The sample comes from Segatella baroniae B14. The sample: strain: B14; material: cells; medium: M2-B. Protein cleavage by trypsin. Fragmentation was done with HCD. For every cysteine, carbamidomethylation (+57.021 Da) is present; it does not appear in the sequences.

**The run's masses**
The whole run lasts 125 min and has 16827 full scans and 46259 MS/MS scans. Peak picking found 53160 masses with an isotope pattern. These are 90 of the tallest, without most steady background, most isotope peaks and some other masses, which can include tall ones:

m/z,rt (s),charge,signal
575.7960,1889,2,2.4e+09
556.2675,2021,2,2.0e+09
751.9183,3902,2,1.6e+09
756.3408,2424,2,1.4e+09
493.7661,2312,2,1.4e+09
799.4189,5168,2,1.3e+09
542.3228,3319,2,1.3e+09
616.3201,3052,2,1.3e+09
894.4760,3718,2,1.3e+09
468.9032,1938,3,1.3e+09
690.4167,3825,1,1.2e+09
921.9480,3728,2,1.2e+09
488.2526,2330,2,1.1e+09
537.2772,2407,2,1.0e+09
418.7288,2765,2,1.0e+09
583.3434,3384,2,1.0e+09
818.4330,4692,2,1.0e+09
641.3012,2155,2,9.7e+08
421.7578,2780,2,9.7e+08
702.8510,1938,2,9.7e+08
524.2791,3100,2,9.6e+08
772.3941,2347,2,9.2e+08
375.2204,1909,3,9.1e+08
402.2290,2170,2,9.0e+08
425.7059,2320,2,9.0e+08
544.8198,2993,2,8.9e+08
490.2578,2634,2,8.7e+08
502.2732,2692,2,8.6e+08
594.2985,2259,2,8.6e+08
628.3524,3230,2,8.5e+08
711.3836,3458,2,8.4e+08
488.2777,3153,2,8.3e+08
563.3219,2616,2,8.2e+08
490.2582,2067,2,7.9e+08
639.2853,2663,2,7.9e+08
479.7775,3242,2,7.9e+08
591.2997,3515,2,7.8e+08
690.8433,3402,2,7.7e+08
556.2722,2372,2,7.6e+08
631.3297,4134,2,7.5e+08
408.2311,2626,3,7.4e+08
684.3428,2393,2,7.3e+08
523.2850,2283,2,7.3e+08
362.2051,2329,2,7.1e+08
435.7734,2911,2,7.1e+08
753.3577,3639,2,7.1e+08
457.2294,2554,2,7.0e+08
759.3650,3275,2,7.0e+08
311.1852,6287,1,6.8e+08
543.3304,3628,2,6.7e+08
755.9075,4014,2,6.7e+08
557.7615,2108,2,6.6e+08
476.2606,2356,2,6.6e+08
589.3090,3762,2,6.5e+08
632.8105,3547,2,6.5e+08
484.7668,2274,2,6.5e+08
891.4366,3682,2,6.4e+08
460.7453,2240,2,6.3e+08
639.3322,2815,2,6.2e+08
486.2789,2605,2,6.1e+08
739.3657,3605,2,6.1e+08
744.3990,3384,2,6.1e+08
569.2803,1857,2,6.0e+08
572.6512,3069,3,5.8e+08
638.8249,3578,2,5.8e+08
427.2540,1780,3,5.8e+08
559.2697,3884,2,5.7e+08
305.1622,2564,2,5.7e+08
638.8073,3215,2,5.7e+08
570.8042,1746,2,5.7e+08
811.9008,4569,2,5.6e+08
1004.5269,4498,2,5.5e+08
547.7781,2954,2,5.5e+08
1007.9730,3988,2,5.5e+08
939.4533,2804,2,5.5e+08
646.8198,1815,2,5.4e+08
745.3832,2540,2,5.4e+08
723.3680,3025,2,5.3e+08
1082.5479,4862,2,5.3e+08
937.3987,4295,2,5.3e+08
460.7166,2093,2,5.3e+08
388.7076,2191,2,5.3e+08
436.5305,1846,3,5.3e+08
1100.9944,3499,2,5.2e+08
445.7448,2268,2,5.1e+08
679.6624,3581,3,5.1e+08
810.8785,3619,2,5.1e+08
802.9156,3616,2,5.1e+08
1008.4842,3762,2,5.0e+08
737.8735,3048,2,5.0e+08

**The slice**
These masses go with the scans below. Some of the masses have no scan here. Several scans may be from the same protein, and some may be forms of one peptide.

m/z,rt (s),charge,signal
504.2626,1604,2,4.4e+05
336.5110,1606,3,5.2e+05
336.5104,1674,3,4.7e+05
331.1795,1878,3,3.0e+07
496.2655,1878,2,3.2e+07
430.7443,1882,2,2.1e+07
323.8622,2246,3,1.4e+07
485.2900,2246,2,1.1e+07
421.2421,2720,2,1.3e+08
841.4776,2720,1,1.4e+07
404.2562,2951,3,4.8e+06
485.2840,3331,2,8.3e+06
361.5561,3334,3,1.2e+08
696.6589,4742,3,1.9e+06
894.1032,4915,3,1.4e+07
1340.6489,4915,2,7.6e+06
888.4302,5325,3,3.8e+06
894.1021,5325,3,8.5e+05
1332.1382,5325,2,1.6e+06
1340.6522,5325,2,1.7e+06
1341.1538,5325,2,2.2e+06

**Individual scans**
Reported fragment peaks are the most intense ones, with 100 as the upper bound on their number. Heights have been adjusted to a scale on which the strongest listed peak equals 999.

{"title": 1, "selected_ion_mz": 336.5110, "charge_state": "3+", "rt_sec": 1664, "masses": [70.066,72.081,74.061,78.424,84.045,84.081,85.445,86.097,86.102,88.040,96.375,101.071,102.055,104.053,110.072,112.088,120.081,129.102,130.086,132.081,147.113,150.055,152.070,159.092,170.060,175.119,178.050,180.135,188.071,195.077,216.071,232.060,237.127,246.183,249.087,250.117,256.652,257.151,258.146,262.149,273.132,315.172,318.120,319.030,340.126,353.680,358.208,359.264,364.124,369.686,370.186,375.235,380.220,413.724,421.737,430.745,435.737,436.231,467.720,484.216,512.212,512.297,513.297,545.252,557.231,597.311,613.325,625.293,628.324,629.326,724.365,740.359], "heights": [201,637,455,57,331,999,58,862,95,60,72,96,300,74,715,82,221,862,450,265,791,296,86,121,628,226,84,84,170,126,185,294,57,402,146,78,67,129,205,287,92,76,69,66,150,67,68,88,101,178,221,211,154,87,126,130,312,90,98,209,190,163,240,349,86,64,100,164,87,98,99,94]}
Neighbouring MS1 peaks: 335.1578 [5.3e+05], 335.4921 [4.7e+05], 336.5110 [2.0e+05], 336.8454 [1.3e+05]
Peak identities:
147.113  y1 +K
74.061  y1^2+
246.183  y2 +V
359.264  y3 +I
180.135  y3^2+
380.220  y6^2+ +RED
430.745  y7^2+ +T
249.087  b2 +M(ox)T
129.102  y1-H2O
130.086  y1-NH3
421.737  y7-H2O^2+
72.081  imm V
84.045  imm E-H2O
84.081  imm K-NH3
86.097  imm L/I
88.040  imm D
102.055  imm E
104.053  imm M
112.088  imm R-NH3
Leading candidate: M(ox)TREDIVK, 98%
Source protein: Acyl carrier protein (acpP, D8DVZ7, Segatella baroniae)

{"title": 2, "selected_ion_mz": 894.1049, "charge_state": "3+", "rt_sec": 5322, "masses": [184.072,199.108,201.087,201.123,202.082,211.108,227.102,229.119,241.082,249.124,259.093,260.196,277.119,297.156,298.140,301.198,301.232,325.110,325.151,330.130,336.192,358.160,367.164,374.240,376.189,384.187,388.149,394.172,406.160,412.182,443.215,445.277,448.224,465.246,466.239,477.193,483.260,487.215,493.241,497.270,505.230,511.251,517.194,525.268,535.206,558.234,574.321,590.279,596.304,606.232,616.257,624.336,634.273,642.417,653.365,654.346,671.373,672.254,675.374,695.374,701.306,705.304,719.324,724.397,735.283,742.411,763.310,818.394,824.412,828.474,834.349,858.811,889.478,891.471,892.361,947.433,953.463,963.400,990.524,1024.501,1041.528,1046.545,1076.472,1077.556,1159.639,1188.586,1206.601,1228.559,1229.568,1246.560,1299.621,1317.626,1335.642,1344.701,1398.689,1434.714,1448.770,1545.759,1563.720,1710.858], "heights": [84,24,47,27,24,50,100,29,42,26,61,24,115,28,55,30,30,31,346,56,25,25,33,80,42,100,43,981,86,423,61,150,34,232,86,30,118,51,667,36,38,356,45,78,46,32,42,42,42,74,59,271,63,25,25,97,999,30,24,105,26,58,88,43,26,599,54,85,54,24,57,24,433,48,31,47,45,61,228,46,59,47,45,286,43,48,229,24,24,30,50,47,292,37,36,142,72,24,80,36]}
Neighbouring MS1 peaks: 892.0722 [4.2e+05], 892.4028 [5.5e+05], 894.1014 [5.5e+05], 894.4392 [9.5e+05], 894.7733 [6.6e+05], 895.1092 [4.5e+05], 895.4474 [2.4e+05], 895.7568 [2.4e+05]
Peak identities:
260.196  y2 +LK
374.240  y3 +N
445.277  y4 +A
574.321  y5 +E
671.373  y6 +P
336.192  y6^2+
742.411  y7 +A
889.478  y8 +F
990.524  y9 +T
1077.556  y10 +S
1206.601  y11 +E
1335.642  y12 +E
1434.714  y13 +V
818.394  y22^3+
653.365  y6-H2O
654.346  y6-NH3
724.397  y7-H2O
1188.586  y11-H2O
1317.626  y12-H2O
211.108  b2-NH3
325.151  b3-NH3
412.182  b4-NH3
511.251  b5-NH3
624.336  b6-NH3
695.374  b7-NH3
824.412  b8-NH3
953.463  b9-NH3
1229.568  b11-NH3
184.072  int NS-H2O
199.108  int PE-CO
201.087  int AE
201.123  int EV-CO
202.082  int NS
227.102  int PE
229.119  int EV
241.082  int EE-H2O
249.124  int TF
259.093  int EE
277.119  int EF
298.140  int APE
330.130  int AEE
358.160  int EVE
376.189  int FEV
388.149  int EEF-H2O
406.160  int EEF
443.215  int LAEE
505.230  int EFEV
525.268  int PEANL
535.206  int EEFE
Leading candidate: QVNSVLAEEFEVEESTFAPEANLK, 99%
Source protein: Acyl carrier protein (acpP, D8DVZ7, Segatella baroniae)

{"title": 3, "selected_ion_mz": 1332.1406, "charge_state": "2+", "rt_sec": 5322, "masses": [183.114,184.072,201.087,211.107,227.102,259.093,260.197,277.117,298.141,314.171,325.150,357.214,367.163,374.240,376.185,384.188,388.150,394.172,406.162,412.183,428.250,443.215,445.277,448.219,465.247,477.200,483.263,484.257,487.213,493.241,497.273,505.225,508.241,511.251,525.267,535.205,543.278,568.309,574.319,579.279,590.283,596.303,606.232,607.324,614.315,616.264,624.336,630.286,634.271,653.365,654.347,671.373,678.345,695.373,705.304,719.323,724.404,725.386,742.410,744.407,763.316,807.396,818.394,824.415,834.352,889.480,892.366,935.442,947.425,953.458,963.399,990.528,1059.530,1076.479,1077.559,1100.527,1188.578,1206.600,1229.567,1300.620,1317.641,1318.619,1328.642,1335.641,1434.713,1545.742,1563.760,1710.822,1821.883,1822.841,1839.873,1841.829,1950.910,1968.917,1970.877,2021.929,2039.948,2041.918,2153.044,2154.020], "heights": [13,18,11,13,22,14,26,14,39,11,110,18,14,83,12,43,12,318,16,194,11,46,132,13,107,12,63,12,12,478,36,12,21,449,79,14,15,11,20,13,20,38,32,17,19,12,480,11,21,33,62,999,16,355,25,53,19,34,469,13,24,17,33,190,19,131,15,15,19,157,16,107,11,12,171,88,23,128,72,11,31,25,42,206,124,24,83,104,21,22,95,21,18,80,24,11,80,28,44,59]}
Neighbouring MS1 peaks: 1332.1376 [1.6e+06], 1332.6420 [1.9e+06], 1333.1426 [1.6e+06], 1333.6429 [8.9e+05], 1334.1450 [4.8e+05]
Relative to scan 2, the neutral mass is about 17.03 Da lighter. Shared peaks include scan 2's y6, y7, y8, y9, y10, y11, y12 and y13.
Peak identities:
260.197  y2 +LK
374.240  y3 +N
445.277  y4 +A
574.319  y5 +E
671.373  y6 +P
742.410  y7 +A
889.480  y8 +F
990.528  y9 +T
1077.559  y10 +S
1206.600  y11 +E
1335.641  y12 +E
1434.713  y13 +V
1563.760  y14 +E
1710.822  y15 +F
1839.873  y16 +E
1968.917  y17 +E
2039.948  y18 +A
2153.044  y19 +L
211.107  b2 +(pyro)-QV
325.150  b3 +N
412.183  b4 +S
511.251  b5 +V
624.336  b6 +L
695.373  b7 +A
824.415  b8 +E
953.458  b9 +E
1100.527  b10 +F
1229.567  b11 +E
1328.642  b12 +V
357.214  y3-NH3
428.250  y4-NH3
653.365  y6-H2O
654.347  y6-NH3
724.404  y7-H2O
725.386  y7-NH3
1317.641  y12-H2O
1318.619  y12-NH3
1545.742  y14-H2O
1822.841  y16-NH3
1950.910  y17-H2O
2021.929  y18-H2O
394.172  b4-H2O
493.241  b5-H2O
678.345  b7-NH3
807.396  b8-NH3
935.442  b9-H2O
183.114  a2
384.188  a4
201.087  int AE
227.102  int PE
259.093  int EE
277.117  int EF
298.141  int APE
314.171  int LAE
376.185  int FEV
388.150  int EEF-H2O
406.162  int EEF
443.215  int LAEE
477.200  int AEEF
525.267  int PEANL
535.205  int EEFE
Leading candidate: (pyro)-QVNSVLAEEFEVEESTFAPEANLK, 99%
Source protein: Acyl carrier protein (acpP, D8DVZ7, Segatella baroniae)

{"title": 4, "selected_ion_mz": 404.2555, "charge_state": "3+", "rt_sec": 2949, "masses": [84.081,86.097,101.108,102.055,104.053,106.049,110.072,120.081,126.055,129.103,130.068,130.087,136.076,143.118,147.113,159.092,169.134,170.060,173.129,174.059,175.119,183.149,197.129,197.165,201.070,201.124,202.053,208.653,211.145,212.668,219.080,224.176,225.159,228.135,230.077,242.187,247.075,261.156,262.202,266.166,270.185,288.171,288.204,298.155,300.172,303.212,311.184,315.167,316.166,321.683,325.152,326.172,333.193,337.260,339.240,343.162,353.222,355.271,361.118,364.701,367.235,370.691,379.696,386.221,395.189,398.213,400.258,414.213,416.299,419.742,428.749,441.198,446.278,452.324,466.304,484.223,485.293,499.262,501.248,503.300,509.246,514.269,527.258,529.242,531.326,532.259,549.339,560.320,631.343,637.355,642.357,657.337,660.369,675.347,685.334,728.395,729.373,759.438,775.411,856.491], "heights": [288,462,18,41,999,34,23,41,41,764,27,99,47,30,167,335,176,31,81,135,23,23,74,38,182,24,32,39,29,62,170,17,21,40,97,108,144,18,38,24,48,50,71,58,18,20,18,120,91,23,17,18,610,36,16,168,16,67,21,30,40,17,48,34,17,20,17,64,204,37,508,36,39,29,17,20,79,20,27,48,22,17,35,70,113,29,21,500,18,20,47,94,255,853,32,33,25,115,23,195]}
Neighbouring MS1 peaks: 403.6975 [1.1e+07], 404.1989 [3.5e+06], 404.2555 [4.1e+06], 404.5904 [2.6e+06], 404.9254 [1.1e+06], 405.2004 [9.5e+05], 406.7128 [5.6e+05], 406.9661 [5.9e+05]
Peak identities:
147.113  y1 +K
303.212  y2 +R
416.299  y3 +L
208.653  y3^2+
531.326  y4 +D
266.166  y4^2+
660.369  y5 +E
759.438  y6 +V
856.491  y7 +P
428.749  y7^2+
485.293  y8^2+ +I
549.339  y9^2+ +K
242.187  b2 +LK
355.271  b3 +I
452.324  b4 +P
129.103  y1-H2O
130.087  y1-NH3
642.357  y5-H2O
321.683  y5-H2O^2+
419.742  y7-H2O^2+
224.176  b2-H2O
225.159  b2-NH3
337.260  b3-H2O
169.134  b3-H2O^2+
326.172  int PVE
339.240  int KIP
441.198  int PVED
84.081  imm K-NH3
86.097  imm L/I
101.108  imm K
102.055  imm E
Leading candidate: LKIPVEDLRK, 99%
Source protein: Acyl carrier protein (acpP, D8DVZ7, Segatella baroniae)
Probable co-eluting peptide: MDGGIWK (2+, m/z 403.70): b2 247.075, y2 333.193, b4 361.118, y3 446.278, y4 503.300, y5 560.320, y6 675.347

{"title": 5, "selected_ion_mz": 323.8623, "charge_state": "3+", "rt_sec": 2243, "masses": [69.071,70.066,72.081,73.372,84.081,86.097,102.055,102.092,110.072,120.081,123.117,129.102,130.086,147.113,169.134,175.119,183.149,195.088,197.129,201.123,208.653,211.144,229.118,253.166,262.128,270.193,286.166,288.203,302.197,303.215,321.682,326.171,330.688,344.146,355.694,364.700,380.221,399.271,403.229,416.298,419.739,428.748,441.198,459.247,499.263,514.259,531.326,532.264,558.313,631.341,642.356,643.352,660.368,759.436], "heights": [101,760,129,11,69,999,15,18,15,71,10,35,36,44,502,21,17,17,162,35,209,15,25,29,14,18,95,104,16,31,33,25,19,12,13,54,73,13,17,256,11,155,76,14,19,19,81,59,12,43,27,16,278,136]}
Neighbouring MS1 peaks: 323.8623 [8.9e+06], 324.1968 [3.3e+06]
Relative to scan 4, the neutral mass is about 241.18 Da lighter. Recurring here: scan 4's y1, y2, y3, y3^2+, y4, y5, y6 and y7^2+. Shifted by that mass: that scan's b4 to 211.144 (b2 here).
Peak identities:
147.113  y1 +K
303.215  y2 +R
416.298  y3 +L
208.653  y3^2+
531.326  y4 +D
660.368  y5 +E
330.688  y5^2+
759.436  y6 +V
380.221  y6^2+
428.748  y7^2+ +P
286.166  y7^3+
211.144  b2 +IP
129.102  y1-H2O
130.086  y1-NH3
399.271  y3-NH3
642.356  y5-H2O
321.682  y5-H2O^2+
419.739  y7-H2O^2+
403.229  b7-H2O^2+
183.149  a2
169.134  int PV-CO
197.129  int PV
201.123  int VE-CO
229.118  int VE
270.193  int LR
326.171  int PVE
344.146  int VED
441.198  int PVED
514.259  int EDLR
70.066  imm P
72.081  imm V
84.081  imm K-NH3
86.097  imm L/I
102.055  imm E
Leading candidate: IPVEDLRK, 99%
Source protein: Acyl carrier protein (acpP, D8DVZ7, Segatella baroniae)

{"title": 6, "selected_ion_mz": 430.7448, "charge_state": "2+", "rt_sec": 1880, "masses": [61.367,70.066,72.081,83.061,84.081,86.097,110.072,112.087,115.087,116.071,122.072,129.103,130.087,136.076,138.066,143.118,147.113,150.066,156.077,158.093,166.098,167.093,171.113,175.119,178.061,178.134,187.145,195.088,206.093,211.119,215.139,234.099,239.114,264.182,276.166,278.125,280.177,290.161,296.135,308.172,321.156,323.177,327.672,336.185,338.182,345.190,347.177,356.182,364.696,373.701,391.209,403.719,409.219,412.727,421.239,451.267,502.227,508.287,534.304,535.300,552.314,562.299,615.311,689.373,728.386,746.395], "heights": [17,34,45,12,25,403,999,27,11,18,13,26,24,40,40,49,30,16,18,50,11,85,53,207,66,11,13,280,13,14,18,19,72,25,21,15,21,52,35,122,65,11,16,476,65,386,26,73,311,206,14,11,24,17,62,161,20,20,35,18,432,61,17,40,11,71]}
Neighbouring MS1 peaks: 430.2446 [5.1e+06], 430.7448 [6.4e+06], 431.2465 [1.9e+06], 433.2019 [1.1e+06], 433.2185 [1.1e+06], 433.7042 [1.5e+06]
Peak identities:
175.119  y1 +R
338.182  y2 +Y
451.267  y3 +L
552.314  y4 +T
689.373  y5 +H
345.190  y5^2+
746.395  y6 +G
373.701  y6^2+
171.113  b2 +LG
308.172  b3 +H
409.219  b4 +T
158.093  y1-NH3
321.156  y2-NH3
534.304  y4-H2O
336.185  y5-H2O^2+
728.386  y6-H2O
364.696  y6-H2O^2+
290.161  b3-H2O
391.209  b4-H2O
143.118  a2
280.177  a3
421.239  precursor-H2O^2+
167.093  int GH-CO
187.145  int TL-CO
195.088  int GH
211.119  int HT-CO
215.139  int TL
239.114  int HT
278.125  int GHT-H2O
296.135  int GHT
86.097  imm L/I
110.072  imm H
112.087  imm R-NH3
136.076  imm Y
Leading candidate: LGHTLYR selected as M+1, 90%

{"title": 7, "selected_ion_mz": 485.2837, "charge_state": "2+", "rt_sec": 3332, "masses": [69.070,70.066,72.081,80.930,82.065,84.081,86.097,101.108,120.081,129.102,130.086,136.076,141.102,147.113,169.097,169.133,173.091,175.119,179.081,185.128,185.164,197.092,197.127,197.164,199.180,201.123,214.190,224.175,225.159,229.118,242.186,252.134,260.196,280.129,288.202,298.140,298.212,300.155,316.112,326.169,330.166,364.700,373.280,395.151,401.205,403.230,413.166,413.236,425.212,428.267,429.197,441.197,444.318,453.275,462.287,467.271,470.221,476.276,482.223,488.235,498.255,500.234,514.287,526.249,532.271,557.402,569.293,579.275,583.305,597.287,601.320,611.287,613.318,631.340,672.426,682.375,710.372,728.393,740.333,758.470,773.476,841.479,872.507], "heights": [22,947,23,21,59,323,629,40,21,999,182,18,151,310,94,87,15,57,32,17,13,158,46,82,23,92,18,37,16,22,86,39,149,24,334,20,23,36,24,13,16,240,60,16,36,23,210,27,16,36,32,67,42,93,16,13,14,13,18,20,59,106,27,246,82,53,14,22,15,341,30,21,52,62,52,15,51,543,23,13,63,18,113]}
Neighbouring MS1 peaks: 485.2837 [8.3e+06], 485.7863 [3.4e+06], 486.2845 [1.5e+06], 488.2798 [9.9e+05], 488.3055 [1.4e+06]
Peak identities:
175.119  y1 +R
288.202  y2 +L
403.230  y3 +D
532.271  y4 +E
631.340  y5 +V
728.393  y6 +P
364.700  y6^2+
841.479  y7 +I
242.186  b2 +KI
682.375  b6
224.175  b2-H2O
225.159  b2-NH3
101.108  a1
214.190  a2
326.169  int PVE
441.197  int PVED
70.066  imm P
72.081  imm V
84.081  imm K-NH3
86.097  imm L/I
Leading candidate: KIPVEDLR, 90%
Source protein: Acyl carrier protein (acpP, D8DVZ7, Segatella baroniae)

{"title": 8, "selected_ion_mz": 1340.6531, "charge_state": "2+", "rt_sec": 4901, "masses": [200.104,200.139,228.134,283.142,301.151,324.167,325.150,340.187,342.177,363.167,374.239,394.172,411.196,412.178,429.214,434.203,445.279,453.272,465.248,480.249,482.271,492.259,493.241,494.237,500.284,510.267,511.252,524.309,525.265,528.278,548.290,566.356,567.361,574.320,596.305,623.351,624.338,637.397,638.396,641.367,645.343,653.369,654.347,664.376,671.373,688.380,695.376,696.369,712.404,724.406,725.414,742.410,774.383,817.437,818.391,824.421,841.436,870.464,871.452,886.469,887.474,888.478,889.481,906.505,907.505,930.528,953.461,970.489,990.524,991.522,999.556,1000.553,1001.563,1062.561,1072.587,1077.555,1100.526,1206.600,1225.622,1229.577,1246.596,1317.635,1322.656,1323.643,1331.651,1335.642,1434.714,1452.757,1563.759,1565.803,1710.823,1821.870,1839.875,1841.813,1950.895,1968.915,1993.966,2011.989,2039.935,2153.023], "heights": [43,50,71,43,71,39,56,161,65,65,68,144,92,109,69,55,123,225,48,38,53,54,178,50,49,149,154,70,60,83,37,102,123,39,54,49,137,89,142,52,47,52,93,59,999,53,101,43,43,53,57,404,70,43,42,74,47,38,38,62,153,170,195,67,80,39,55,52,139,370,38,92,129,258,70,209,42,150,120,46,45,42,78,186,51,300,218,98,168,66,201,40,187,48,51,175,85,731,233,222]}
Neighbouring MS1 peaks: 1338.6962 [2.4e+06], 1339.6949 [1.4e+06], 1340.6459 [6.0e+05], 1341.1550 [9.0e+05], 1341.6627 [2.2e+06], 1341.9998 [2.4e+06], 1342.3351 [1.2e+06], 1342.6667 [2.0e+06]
The same neutral mass as scan 2, at another charge, but 7 min earlier. Recurring here: that scan's y6, y7, y8, y9, y10, y11, y12 and y13.
Peak identities:
374.239  y3 +NLK
445.279  y4 +A
574.320  y5 +E
671.373  y6 +P
742.410  y7 +A
889.481  y8 +F
990.524  y9 +T
1077.555  y10 +S
1206.600  y11 +E
1335.642  y12 +E
1434.714  y13 +V
1563.759  y14 +E
1710.823  y15 +F
1839.875  y16 +E
1968.915  y17 +E
2039.935  y18 +A
2153.023  y19 +L
228.134  b2 +QV
342.177  b3 +N
429.214  b4 +S
528.278  b5 +V
641.367  b6 +L
712.404  b7 +A
841.436  b8 +E
970.489  b9 +E
1246.596  b11 +FE
653.369  y6-H2O
654.347  y6-NH3
724.406  y7-H2O
1317.635  y12-H2O
1821.870  y16-H2O
1950.895  y17-H2O
324.167  b3-H2O
325.150  b3-NH3
411.196  b4-H2O
412.178  b4-NH3
510.267  b5-H2O
511.252  b5-NH3
623.351  b6-H2O
624.338  b6-NH3
695.376  b7-NH3
824.421  b8-NH3
953.461  b9-NH3
1100.526  b10-NH3
1229.577  b11-NH3
200.139  a2
500.284  a5
1331.651  precursor-H2O^2+
283.142  int VNS-H2O
301.151  int VNS
525.265  int PEANL
Leading candidate: QVNSVLAEEFEVEESTFAPEANLK, 99%
Source protein: Acyl carrier protein (acpP, D8DVZ7, Segatella baroniae)

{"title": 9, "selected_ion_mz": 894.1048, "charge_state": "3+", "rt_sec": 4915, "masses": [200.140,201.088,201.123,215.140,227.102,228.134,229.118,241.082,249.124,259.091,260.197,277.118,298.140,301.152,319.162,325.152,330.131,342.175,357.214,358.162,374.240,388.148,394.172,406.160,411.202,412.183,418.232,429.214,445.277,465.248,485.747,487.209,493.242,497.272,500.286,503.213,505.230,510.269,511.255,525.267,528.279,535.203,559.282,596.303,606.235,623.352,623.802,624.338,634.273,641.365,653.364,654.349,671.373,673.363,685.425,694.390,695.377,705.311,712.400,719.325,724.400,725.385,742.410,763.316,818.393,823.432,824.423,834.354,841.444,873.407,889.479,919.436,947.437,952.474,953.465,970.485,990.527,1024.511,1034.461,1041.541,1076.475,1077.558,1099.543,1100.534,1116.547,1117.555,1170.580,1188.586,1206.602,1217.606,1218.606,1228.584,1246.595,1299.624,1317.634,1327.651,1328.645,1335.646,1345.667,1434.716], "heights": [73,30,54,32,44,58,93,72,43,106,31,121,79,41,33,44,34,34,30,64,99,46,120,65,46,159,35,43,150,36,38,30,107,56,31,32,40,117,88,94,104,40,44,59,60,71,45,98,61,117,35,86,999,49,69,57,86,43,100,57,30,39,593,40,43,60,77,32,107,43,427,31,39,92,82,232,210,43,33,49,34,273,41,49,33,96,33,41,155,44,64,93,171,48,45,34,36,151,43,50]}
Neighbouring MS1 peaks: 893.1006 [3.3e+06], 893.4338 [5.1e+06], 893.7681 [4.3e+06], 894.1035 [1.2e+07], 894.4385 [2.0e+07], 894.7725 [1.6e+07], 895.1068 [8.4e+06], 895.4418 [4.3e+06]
Same precursor as scan 2, but 7 min earlier. Shared peaks include scan 2's y7, y8, y9, y10, y11, y12, y13 and y22^3+.
Peak identities:
260.197  y2 +LK
374.240  y3 +N
445.277  y4 +A
671.373  y6 +PE
742.410  y7 +A
889.479  y8 +F
990.527  y9 +T
1077.558  y10 +S
1206.602  y11 +E
1335.646  y12 +E
1434.716  y13 +V
818.393  y22^3+
228.134  b2 +QV
342.175  b3 +N
429.214  b4 +S
528.279  b5 +V
641.365  b6 +L
712.400  b7 +A
841.444  b8 +E
970.485  b9 +E
1117.555  b10 +F
1246.595  b11 +E
1345.667  b12 +V
357.214  y3-NH3
653.364  y6-H2O
654.349  y6-NH3
724.400  y7-H2O
725.385  y7-NH3
1188.586  y11-H2O
1317.634  y12-H2O
325.152  b3-NH3
411.202  b4-H2O
412.183  b4-NH3
510.269  b5-H2O
511.255  b5-NH3
623.352  b6-H2O
624.338  b6-NH3
694.390  b7-H2O
695.377  b7-NH3
823.432  b8-H2O
824.423  b8-NH3
952.474  b9-H2O
953.465  b9-NH3
1099.543  b10-H2O
1100.534  b10-NH3
1228.584  b11-H2O
1327.651  b12-H2O
1328.645  b12-NH3
200.140  a2
500.286  a5
1218.606  a11
201.088  int AE
201.123  int EV-CO
227.102  int PE
229.118  int EV
241.082  int EE-H2O
249.124  int TF
259.091  int EE
277.118  int EF
298.140  int APE
301.152  int VNS
330.131  int AEE
358.162  int EVE
388.148  int EEF-H2O
406.160  int EEF
505.230  int EFEV
525.267  int PEANL
535.203  int EEFE
Leading candidate: QVNSVLAEEFEVEESTFAPEANLK, 99%
Source protein: Acyl carrier protein (acpP, D8DVZ7, Segatella baroniae)

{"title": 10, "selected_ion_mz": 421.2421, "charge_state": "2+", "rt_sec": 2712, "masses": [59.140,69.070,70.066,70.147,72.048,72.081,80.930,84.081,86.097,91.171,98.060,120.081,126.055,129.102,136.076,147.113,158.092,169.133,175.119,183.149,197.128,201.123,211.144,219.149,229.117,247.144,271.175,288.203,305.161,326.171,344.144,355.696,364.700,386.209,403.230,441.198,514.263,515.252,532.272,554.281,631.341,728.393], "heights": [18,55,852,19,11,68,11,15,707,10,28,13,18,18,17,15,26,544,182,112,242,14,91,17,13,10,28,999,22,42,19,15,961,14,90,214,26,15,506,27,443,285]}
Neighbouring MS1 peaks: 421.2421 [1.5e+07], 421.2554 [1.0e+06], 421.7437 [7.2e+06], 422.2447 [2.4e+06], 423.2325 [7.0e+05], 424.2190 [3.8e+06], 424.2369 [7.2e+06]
Against scan 7, this peptide measures about 128.08 Da lighter. Shared peaks include scan 7's y1, y2, y3, y4, y5, y6 and y6^2+. Moved by the same mass: that scan's b6 to 554.281 (b5 here).
Peak identities:
175.119  y1 +R
288.203  y2 +L
403.230  y3 +D
532.272  y4 +E
631.341  y5 +V
728.393  y6 +P
364.700  y6^2+
211.144  b2 +IP
554.281  b5 +VED
158.092  y1-NH3
271.175  y2-NH3
514.263  y4-H2O
355.696  y6-H2O^2+
183.149  a2
169.133  int PV-CO
197.128  int PV
201.123  int VE-CO
229.117  int VE
326.171  int PVE
344.144  int VED
441.198  int PVED
70.066  imm P
72.081  imm V
86.097  imm L/I
Leading candidate: IPVEDLR, 99%
Source protein: Acyl carrier protein (acpP, D8DVZ7, Segatella baroniae)

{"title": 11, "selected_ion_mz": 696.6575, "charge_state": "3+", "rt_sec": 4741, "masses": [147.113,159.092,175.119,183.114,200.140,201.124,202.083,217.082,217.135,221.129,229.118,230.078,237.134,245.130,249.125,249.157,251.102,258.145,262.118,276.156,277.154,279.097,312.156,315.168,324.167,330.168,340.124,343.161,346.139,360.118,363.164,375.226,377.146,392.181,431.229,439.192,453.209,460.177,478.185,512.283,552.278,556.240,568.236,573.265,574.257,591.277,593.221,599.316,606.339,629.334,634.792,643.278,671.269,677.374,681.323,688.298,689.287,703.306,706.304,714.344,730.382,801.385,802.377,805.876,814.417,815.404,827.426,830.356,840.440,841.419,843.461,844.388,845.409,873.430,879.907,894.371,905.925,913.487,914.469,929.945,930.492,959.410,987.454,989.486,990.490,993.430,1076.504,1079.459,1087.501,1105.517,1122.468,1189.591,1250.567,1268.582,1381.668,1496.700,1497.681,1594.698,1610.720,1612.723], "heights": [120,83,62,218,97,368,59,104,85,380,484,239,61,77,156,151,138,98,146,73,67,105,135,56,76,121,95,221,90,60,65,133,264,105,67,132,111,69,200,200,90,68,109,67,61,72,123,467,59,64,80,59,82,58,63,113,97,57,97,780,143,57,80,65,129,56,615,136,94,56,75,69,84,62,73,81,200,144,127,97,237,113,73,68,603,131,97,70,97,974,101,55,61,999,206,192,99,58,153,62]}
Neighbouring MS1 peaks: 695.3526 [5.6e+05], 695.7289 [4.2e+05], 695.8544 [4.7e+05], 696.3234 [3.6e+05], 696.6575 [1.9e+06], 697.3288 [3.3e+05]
Peak identities:
147.113  y1 +K
276.156  y2 +E
375.226  y3 +V
512.283  y4 +H
599.316  y5 +S
714.344  y6 +D
827.426  y7 +L
990.490  y8 +Y
1105.517  y9 +D
1268.582  y10 +Y
634.792  y10^2+
1381.668  y11 +L
1496.700  y12 +D
1610.720  y13 +N
805.876  y13^2+
987.454  y16^2+ +DTF
229.118  b2 +ID
330.168  b3 +T
591.277  b5 +FN
706.304  b6 +D
258.145  y2-H2O
1087.501  y9-H2O
1250.567  y10-H2O
312.156  b3-H2O
573.265  b5-H2O
574.257  b5-NH3
688.298  b6-H2O
689.287  b6-NH3
801.385  b7-H2O
1079.459  b9-H2O
201.124  a2
202.083  int ND-CO
217.082  int DT
221.129  int TF-CO
230.078  int ND
237.134  int HV
249.125  int TF
251.102  int YD-CO
262.118  int FN
277.154  int LY
279.097  int YD
324.167  int SHV
340.124  int DSH
343.161  int NDL
363.164  int TFN
377.146  int FND
392.181  int DLY
439.192  int DSHV
453.209  int LDSH
Leading candidate: IDTFNDLYDYLDSHVEK selected as M+1, 99%
Source protein: Acyl carrier protein (acpP, D8DVZ7, Segatella baroniae)

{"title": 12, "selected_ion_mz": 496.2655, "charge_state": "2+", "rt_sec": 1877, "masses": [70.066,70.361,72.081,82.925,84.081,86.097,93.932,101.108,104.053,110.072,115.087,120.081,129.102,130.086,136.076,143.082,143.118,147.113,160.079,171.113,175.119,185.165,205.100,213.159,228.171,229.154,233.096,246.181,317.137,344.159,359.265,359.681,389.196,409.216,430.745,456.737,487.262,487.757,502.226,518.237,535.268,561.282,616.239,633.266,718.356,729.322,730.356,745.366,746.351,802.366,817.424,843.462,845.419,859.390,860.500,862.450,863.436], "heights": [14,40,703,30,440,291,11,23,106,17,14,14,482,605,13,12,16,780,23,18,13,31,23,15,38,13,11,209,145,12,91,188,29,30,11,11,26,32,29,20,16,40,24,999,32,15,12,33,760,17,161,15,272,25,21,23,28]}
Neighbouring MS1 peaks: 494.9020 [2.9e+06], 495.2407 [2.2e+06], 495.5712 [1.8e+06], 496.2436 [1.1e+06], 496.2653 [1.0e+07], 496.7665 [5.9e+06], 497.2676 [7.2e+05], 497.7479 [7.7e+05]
Compared with scan 1, the neutral mass is about 15.99 Da lighter. Shared peaks include scan 1's y1, y2, y3 and y7^2+. Shifted by that mass: scan 1's b2 to 233.096.
Peak identities:
147.113  y1 +K
246.181  y2 +V
359.265  y3 +I
430.745  y7^2+
233.096  b2 +MT
389.196  b3 +R
518.237  b4 +E
633.266  b5 +D
317.137  b5^2+
746.351  b6 +I
845.419  b7 +V
129.102  y1-H2O
130.086  y1-NH3
228.171  y2-H2O
229.154  y2-NH3
843.462  y7-NH3
616.239  b5-NH3
729.322  b6-NH3
205.100  a2
718.356  a6
817.424  a7
487.262  precursor-H2O^2+
487.757  precursor-NH3^2+
185.165  int IV-CO
213.159  int IV
502.226  int TRED
72.081  imm V
84.081  imm K-NH3
86.097  imm L/I
101.108  imm K
104.053  imm M
Leading candidate: MTREDIVK, 99%
Source protein: Acyl carrier protein (acpP, D8DVZ7, Segatella baroniae)

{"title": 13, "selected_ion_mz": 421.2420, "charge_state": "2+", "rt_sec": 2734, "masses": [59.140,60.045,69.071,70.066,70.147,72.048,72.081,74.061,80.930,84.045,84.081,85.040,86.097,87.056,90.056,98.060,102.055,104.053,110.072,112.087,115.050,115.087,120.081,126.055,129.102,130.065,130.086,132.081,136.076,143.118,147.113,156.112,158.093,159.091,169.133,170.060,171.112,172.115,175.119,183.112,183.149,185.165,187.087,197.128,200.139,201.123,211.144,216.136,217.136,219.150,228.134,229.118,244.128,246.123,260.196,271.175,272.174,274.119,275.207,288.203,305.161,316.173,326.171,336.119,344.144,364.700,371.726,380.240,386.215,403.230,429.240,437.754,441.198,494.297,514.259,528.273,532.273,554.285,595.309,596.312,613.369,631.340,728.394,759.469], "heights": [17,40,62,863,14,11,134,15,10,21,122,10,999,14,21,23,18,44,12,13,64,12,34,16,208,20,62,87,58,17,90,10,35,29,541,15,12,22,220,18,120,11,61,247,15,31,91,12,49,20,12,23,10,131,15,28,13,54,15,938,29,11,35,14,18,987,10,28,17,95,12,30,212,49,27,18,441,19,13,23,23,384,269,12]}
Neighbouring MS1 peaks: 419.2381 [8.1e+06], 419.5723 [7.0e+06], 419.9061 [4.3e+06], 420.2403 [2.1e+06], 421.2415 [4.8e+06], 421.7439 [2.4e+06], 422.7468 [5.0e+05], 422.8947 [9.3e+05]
Same precursor as scan 10 and at about the same time. Recurring here: scan 10's b5, y1, y2, y3, y4, y5, y6 and y6^2+.
Peak identities:
175.119  y1 +R
288.203  y2 +L
403.230  y3 +D
532.273  y4 +E
631.340  y5 +V
316.173  y5^2+
728.394  y6 +P
364.700  y6^2+
211.144  b2 +IP
554.285  b5 +VED
158.093  y1-NH3
271.175  y2-NH3
514.259  y4-H2O
183.149  a2
169.133  int PV-CO
197.128  int PV
201.123  int VE-CO
229.118  int VE
326.171  int PVE
344.144  int VED
441.198  int PVED
70.066  imm P
72.081  imm V
84.045  imm E-H2O
86.097  imm L/I
102.055  imm E
112.087  imm R-NH3
Leading candidate: IPVEDLR, 99%
Source protein: Acyl carrier protein (acpP, D8DVZ7, Segatella baroniae)

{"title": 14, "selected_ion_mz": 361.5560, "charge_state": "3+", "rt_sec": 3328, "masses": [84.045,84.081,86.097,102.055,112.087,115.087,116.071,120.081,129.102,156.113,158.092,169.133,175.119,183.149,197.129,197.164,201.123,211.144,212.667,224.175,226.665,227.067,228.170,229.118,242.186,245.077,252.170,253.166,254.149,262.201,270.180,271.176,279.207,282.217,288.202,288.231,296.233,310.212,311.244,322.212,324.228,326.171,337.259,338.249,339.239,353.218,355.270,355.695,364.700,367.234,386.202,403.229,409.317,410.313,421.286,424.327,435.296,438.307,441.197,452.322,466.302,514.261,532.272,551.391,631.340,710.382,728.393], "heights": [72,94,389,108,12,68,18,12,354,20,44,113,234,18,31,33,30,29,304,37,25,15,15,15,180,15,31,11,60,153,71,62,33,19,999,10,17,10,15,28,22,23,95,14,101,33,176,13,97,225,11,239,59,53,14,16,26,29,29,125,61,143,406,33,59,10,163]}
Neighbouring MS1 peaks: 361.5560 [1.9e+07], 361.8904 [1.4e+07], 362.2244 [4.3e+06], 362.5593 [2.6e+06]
Compared with scan 7, this peptide measures about 113.09 Da heavier. Shared peaks include that scan's y1, y2, y3, y4, y5, y6 and y6^2+. Shifted by that mass: scan 7's b2 to 355.270 (b3 here).
Peak identities:
175.119  y1 +R
288.202  y2 +L
403.229  y3 +D
532.272  y4 +E
631.340  y5 +V
728.393  y6 +P
364.700  y6^2+
242.186  b2 +LK
355.270  b3 +I
452.322  b4 +P
226.665  b4^2+
551.391  b5 +V
158.092  y1-NH3
271.176  y2-NH3
386.202  y3-NH3
514.261  y4-H2O
710.382  y6-H2O
355.695  y6-H2O^2+
224.175  b2-H2O
337.259  b3-H2O
169.133  b3-H2O^2+
435.296  b4-NH3
424.327  a4
183.149  int IP-CO
197.129  int PV
201.123  int VE-CO
211.144  int IP
227.067  int ED-H2O
229.118  int VE
245.077  int ED
310.212  int IPV
326.171  int PVE
339.239  int KIP
438.307  int KIPV
441.197  int PVED
84.045  imm E-H2O
84.081  imm K-NH3
86.097  imm L/I
102.055  imm E
112.087  imm R-NH3
Leading candidate: LKIPVEDLR, 98%
Source protein: Acyl carrier protein (acpP, D8DVZ7, Segatella baroniae)

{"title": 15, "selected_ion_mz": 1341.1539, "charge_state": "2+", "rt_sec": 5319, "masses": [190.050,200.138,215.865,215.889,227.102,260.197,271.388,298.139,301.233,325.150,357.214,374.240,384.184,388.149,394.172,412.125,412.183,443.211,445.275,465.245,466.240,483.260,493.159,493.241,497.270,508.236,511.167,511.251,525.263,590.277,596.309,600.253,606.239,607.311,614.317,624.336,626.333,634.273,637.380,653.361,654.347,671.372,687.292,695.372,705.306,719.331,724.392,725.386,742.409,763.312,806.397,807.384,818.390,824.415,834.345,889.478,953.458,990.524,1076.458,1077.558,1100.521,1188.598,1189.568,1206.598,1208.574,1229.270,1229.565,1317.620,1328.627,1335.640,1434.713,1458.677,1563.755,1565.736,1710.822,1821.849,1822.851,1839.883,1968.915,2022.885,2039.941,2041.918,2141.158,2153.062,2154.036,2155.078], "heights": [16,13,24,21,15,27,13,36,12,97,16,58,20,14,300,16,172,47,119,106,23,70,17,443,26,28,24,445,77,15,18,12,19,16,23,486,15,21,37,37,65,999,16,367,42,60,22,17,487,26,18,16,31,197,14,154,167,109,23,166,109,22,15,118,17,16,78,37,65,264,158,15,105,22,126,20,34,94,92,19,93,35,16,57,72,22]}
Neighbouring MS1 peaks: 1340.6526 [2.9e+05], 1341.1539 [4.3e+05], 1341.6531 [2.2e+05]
Relative to scan 2, the neutral mass is about 1.00 Da heavier. The peaks in common include that scan's y6, y7, y8, y9, y10, y11, y12 and y13.
Peak identities:
260.197  y2 +LK
374.240  y3 +N
445.275  y4 +A
671.372  y6 +PE
742.409  y7 +A
889.478  y8 +F
990.524  y9 +T
1077.558  y10 +S
1206.598  y11 +E
1335.640  y12 +E
1434.713  y13 +V
1563.755  y14 +E
1710.822  y15 +F
1968.915  y17 +EE
2039.941  y18 +A
357.214  y3-NH3
653.361  y6-H2O
654.347  y6-NH3
724.392  y7-H2O
725.386  y7-NH3
1188.598  y11-H2O
1189.568  y11-NH3
1317.620  y12-H2O
1821.849  y16-H2O
1822.851  y16-NH3
325.150  b3-H2O
412.183  b4-H2O
511.251  b5-H2O
624.336  b6-H2O
695.372  b7-H2O
824.415  b8-H2O
953.458  b9-H2O
1100.521  b10-H2O
1229.565  b11-H2O
1328.627  b12-H2O
227.102  int PE
298.139  int APE
443.211  int LAEE
525.263  int PEANL
Leading candidate: Q(deam)VNSVLAEEFEVEESTFAPEANLK, 75% / QVNSVLAEEFEVEESTFAPEANLK selected as M+1, 15%
Either deamidation, or the instrument picked a heavier isotope.
Source protein: Acyl carrier protein (acpP, D8DVZ7, Segatella baroniae)

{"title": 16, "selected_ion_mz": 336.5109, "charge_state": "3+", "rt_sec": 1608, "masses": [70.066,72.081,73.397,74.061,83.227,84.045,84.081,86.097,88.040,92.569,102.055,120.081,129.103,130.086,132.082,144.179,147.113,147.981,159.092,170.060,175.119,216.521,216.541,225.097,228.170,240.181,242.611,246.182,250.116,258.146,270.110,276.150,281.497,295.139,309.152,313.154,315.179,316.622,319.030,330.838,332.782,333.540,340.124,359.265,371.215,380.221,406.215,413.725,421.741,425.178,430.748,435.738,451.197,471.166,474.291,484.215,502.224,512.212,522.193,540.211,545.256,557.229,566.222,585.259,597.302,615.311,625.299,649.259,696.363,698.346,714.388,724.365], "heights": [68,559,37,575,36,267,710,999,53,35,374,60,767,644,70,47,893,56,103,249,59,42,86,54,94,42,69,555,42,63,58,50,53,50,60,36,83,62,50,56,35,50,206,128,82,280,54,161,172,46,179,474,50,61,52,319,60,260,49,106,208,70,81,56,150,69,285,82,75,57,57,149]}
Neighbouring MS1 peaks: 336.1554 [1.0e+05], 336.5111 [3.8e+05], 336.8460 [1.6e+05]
Same precursor as scan 1. The peaks in common include scan 1's y1, y1^2+, y2, y3, y6^2+ and y7^2+.
Peak identities:
147.113  y1 +K
74.061  y1^2+
246.182  y2 +V
359.265  y3 +I
474.291  y4 +D
380.221  y6^2+ +RE
430.748  y7^2+ +T
649.259  b5
129.103  y1-H2O
130.086  y1-NH3
228.170  y2-H2O
371.215  y6-H2O^2+
421.741  y7-H2O^2+
585.259  b5-CH4SO
316.622  b5-NH3^2+
698.346  b6-CH4SO
315.179  precursor-CH4SO^3+
330.838  precursor-NH3^3+
502.224  int TRED
72.081  imm V
84.045  imm E-H2O
84.081  imm K-NH3
86.097  imm L/I
88.040  imm D
102.055  imm E
Leading candidate: M(ox)TREDIVK, 99%
Source protein: Acyl carrier protein (acpP, D8DVZ7, Segatella baroniae)

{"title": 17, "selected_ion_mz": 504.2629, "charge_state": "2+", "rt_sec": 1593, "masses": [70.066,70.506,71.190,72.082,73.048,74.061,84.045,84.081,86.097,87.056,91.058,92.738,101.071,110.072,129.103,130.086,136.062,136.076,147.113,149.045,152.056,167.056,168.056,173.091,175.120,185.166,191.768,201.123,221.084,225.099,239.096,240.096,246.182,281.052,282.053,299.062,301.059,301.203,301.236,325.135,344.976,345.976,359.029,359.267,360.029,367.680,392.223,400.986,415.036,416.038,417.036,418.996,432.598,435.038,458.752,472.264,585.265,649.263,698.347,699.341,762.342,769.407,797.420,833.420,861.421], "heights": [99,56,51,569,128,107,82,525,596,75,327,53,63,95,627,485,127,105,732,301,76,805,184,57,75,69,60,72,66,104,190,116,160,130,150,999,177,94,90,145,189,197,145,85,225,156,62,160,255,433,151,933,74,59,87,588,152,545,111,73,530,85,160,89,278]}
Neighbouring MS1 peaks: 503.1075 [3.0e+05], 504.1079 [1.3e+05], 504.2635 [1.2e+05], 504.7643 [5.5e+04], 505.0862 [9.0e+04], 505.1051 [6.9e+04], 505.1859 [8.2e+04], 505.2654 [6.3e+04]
The same neutral mass as scan 1, in a different charge state. Shared peaks include that scan's y1, y2 and y3.
Peak identities:
147.113  y1 +K
246.182  y2 +V
359.267  y3 +I
649.263  b5
325.135  b5^2+
762.342  b6 +I
861.421  b7 +V
129.103  y1-H2O
130.086  y1-NH3
585.265  b5-CH4SO
698.347  b6-CH4SO
797.420  b7-CH4SO
833.420  a7
472.264  precursor-CH4SO^2+
72.082  imm V
74.061  imm T
84.045  imm E-H2O
84.081  imm K-NH3
86.097  imm L/I
Leading candidate: M(ox)TREDIVK, 85%
Source protein: Acyl carrier protein (acpP, D8DVZ7, Segatella baroniae)

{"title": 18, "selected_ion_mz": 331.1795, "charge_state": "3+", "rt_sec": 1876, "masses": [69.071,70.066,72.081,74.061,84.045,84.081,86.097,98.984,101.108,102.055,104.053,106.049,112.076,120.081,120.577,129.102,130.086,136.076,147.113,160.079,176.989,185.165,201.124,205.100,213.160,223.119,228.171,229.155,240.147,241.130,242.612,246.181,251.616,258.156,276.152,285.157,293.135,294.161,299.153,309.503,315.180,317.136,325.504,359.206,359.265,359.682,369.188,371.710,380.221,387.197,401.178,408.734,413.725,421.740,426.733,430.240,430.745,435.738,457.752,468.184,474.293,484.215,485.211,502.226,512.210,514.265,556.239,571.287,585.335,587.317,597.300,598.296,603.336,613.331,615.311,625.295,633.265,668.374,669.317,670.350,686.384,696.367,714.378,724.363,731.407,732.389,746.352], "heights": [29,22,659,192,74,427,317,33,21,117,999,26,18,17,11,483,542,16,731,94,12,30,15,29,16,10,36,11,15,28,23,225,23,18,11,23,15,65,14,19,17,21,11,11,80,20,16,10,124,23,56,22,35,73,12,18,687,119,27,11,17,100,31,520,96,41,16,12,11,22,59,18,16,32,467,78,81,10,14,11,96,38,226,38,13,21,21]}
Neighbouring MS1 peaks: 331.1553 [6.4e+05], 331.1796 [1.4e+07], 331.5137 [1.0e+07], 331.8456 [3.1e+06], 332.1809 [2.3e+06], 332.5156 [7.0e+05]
Same neutral mass as scan 12, in a different charge state and at about the same time. Shared peaks include scan 12's b5, b5^2+, b6, y1, y2, y3 and y7^2+.
Peak identities:
147.113  y1 +K
74.061  y1^2+
246.181  y2 +V
359.265  y3 +I
474.293  y4 +D
603.336  y5 +E
380.221  y6^2+ +R
430.745  y7^2+ +T
633.265  b5
317.136  b5^2+
746.352  b6 +I
129.102  y1-H2O
130.086  y1-NH3
228.171  y2-H2O
229.155  y2-NH3
371.710  y6-NH3^2+
421.740  y7-H2O^2+
205.100  a2
325.504  precursor-NH3^3+
185.165  int IV-CO
213.160  int IV
240.147  int TR-H2O
258.156  int TR
369.188  int TRE-H2O
387.197  int TRE
401.178  int RED
502.226  int TRED
514.265  int REDI
72.081  imm V
84.045  imm E-H2O
84.081  imm K-NH3
86.097  imm L/I
101.108  imm K
102.055  imm E
104.053  imm M
Leading candidate: MTREDIVK, 99%
Source protein: Acyl carrier protein (acpP, D8DVZ7, Segatella baroniae)

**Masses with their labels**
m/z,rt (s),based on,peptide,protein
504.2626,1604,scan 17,M(ox)TREDIVK,acpP
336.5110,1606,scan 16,M(ox)TREDIVK,acpP
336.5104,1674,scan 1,M(ox)TREDIVK,acpP
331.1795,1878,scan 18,MTREDIVK,acpP
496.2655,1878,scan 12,MTREDIVK,acpP
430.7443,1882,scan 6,LGHTLYR selected as M+1,-
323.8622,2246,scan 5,IPVEDLRK,acpP
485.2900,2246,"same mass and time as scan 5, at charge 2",IPVEDLRK,acpP
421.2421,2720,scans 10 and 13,IPVEDLR,acpP
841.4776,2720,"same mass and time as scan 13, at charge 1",IPVEDLR,acpP
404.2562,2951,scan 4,LKIPVEDLRK,acpP
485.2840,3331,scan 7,KIPVEDLR,acpP
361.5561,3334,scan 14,LKIPVEDLR,acpP
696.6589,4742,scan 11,IDTFNDLYDYLDSHVEK selected as M+1,acpP
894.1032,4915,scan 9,QVNSVLAEEFEVEESTFAPEANLK,acpP
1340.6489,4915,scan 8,QVNSVLAEEFEVEESTFAPEANLK,acpP
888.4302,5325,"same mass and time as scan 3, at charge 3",(pyro)-QVNSVLAEEFEVEESTFAPEANLK,acpP
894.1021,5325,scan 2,QVNSVLAEEFEVEESTFAPEANLK,acpP
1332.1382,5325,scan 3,(pyro)-QVNSVLAEEFEVEESTFAPEANLK,acpP
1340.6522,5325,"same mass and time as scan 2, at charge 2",QVNSVLAEEFEVEESTFAPEANLK,acpP
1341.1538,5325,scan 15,Q(deam)VNSVLAEEFEVEESTFAPEANLK (uncertain),acpP

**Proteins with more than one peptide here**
- Scans 1, 2, 3, 4, 5, 7, 8, 9, 10, 11, 12, 13, 14, 15, 16, 17 and 18: 8 peptides of Acyl carrier protein (acpP, D8DVZ7, Segatella baroniae). These scans cover residues 1-32 and 55-81 of its 81 residues.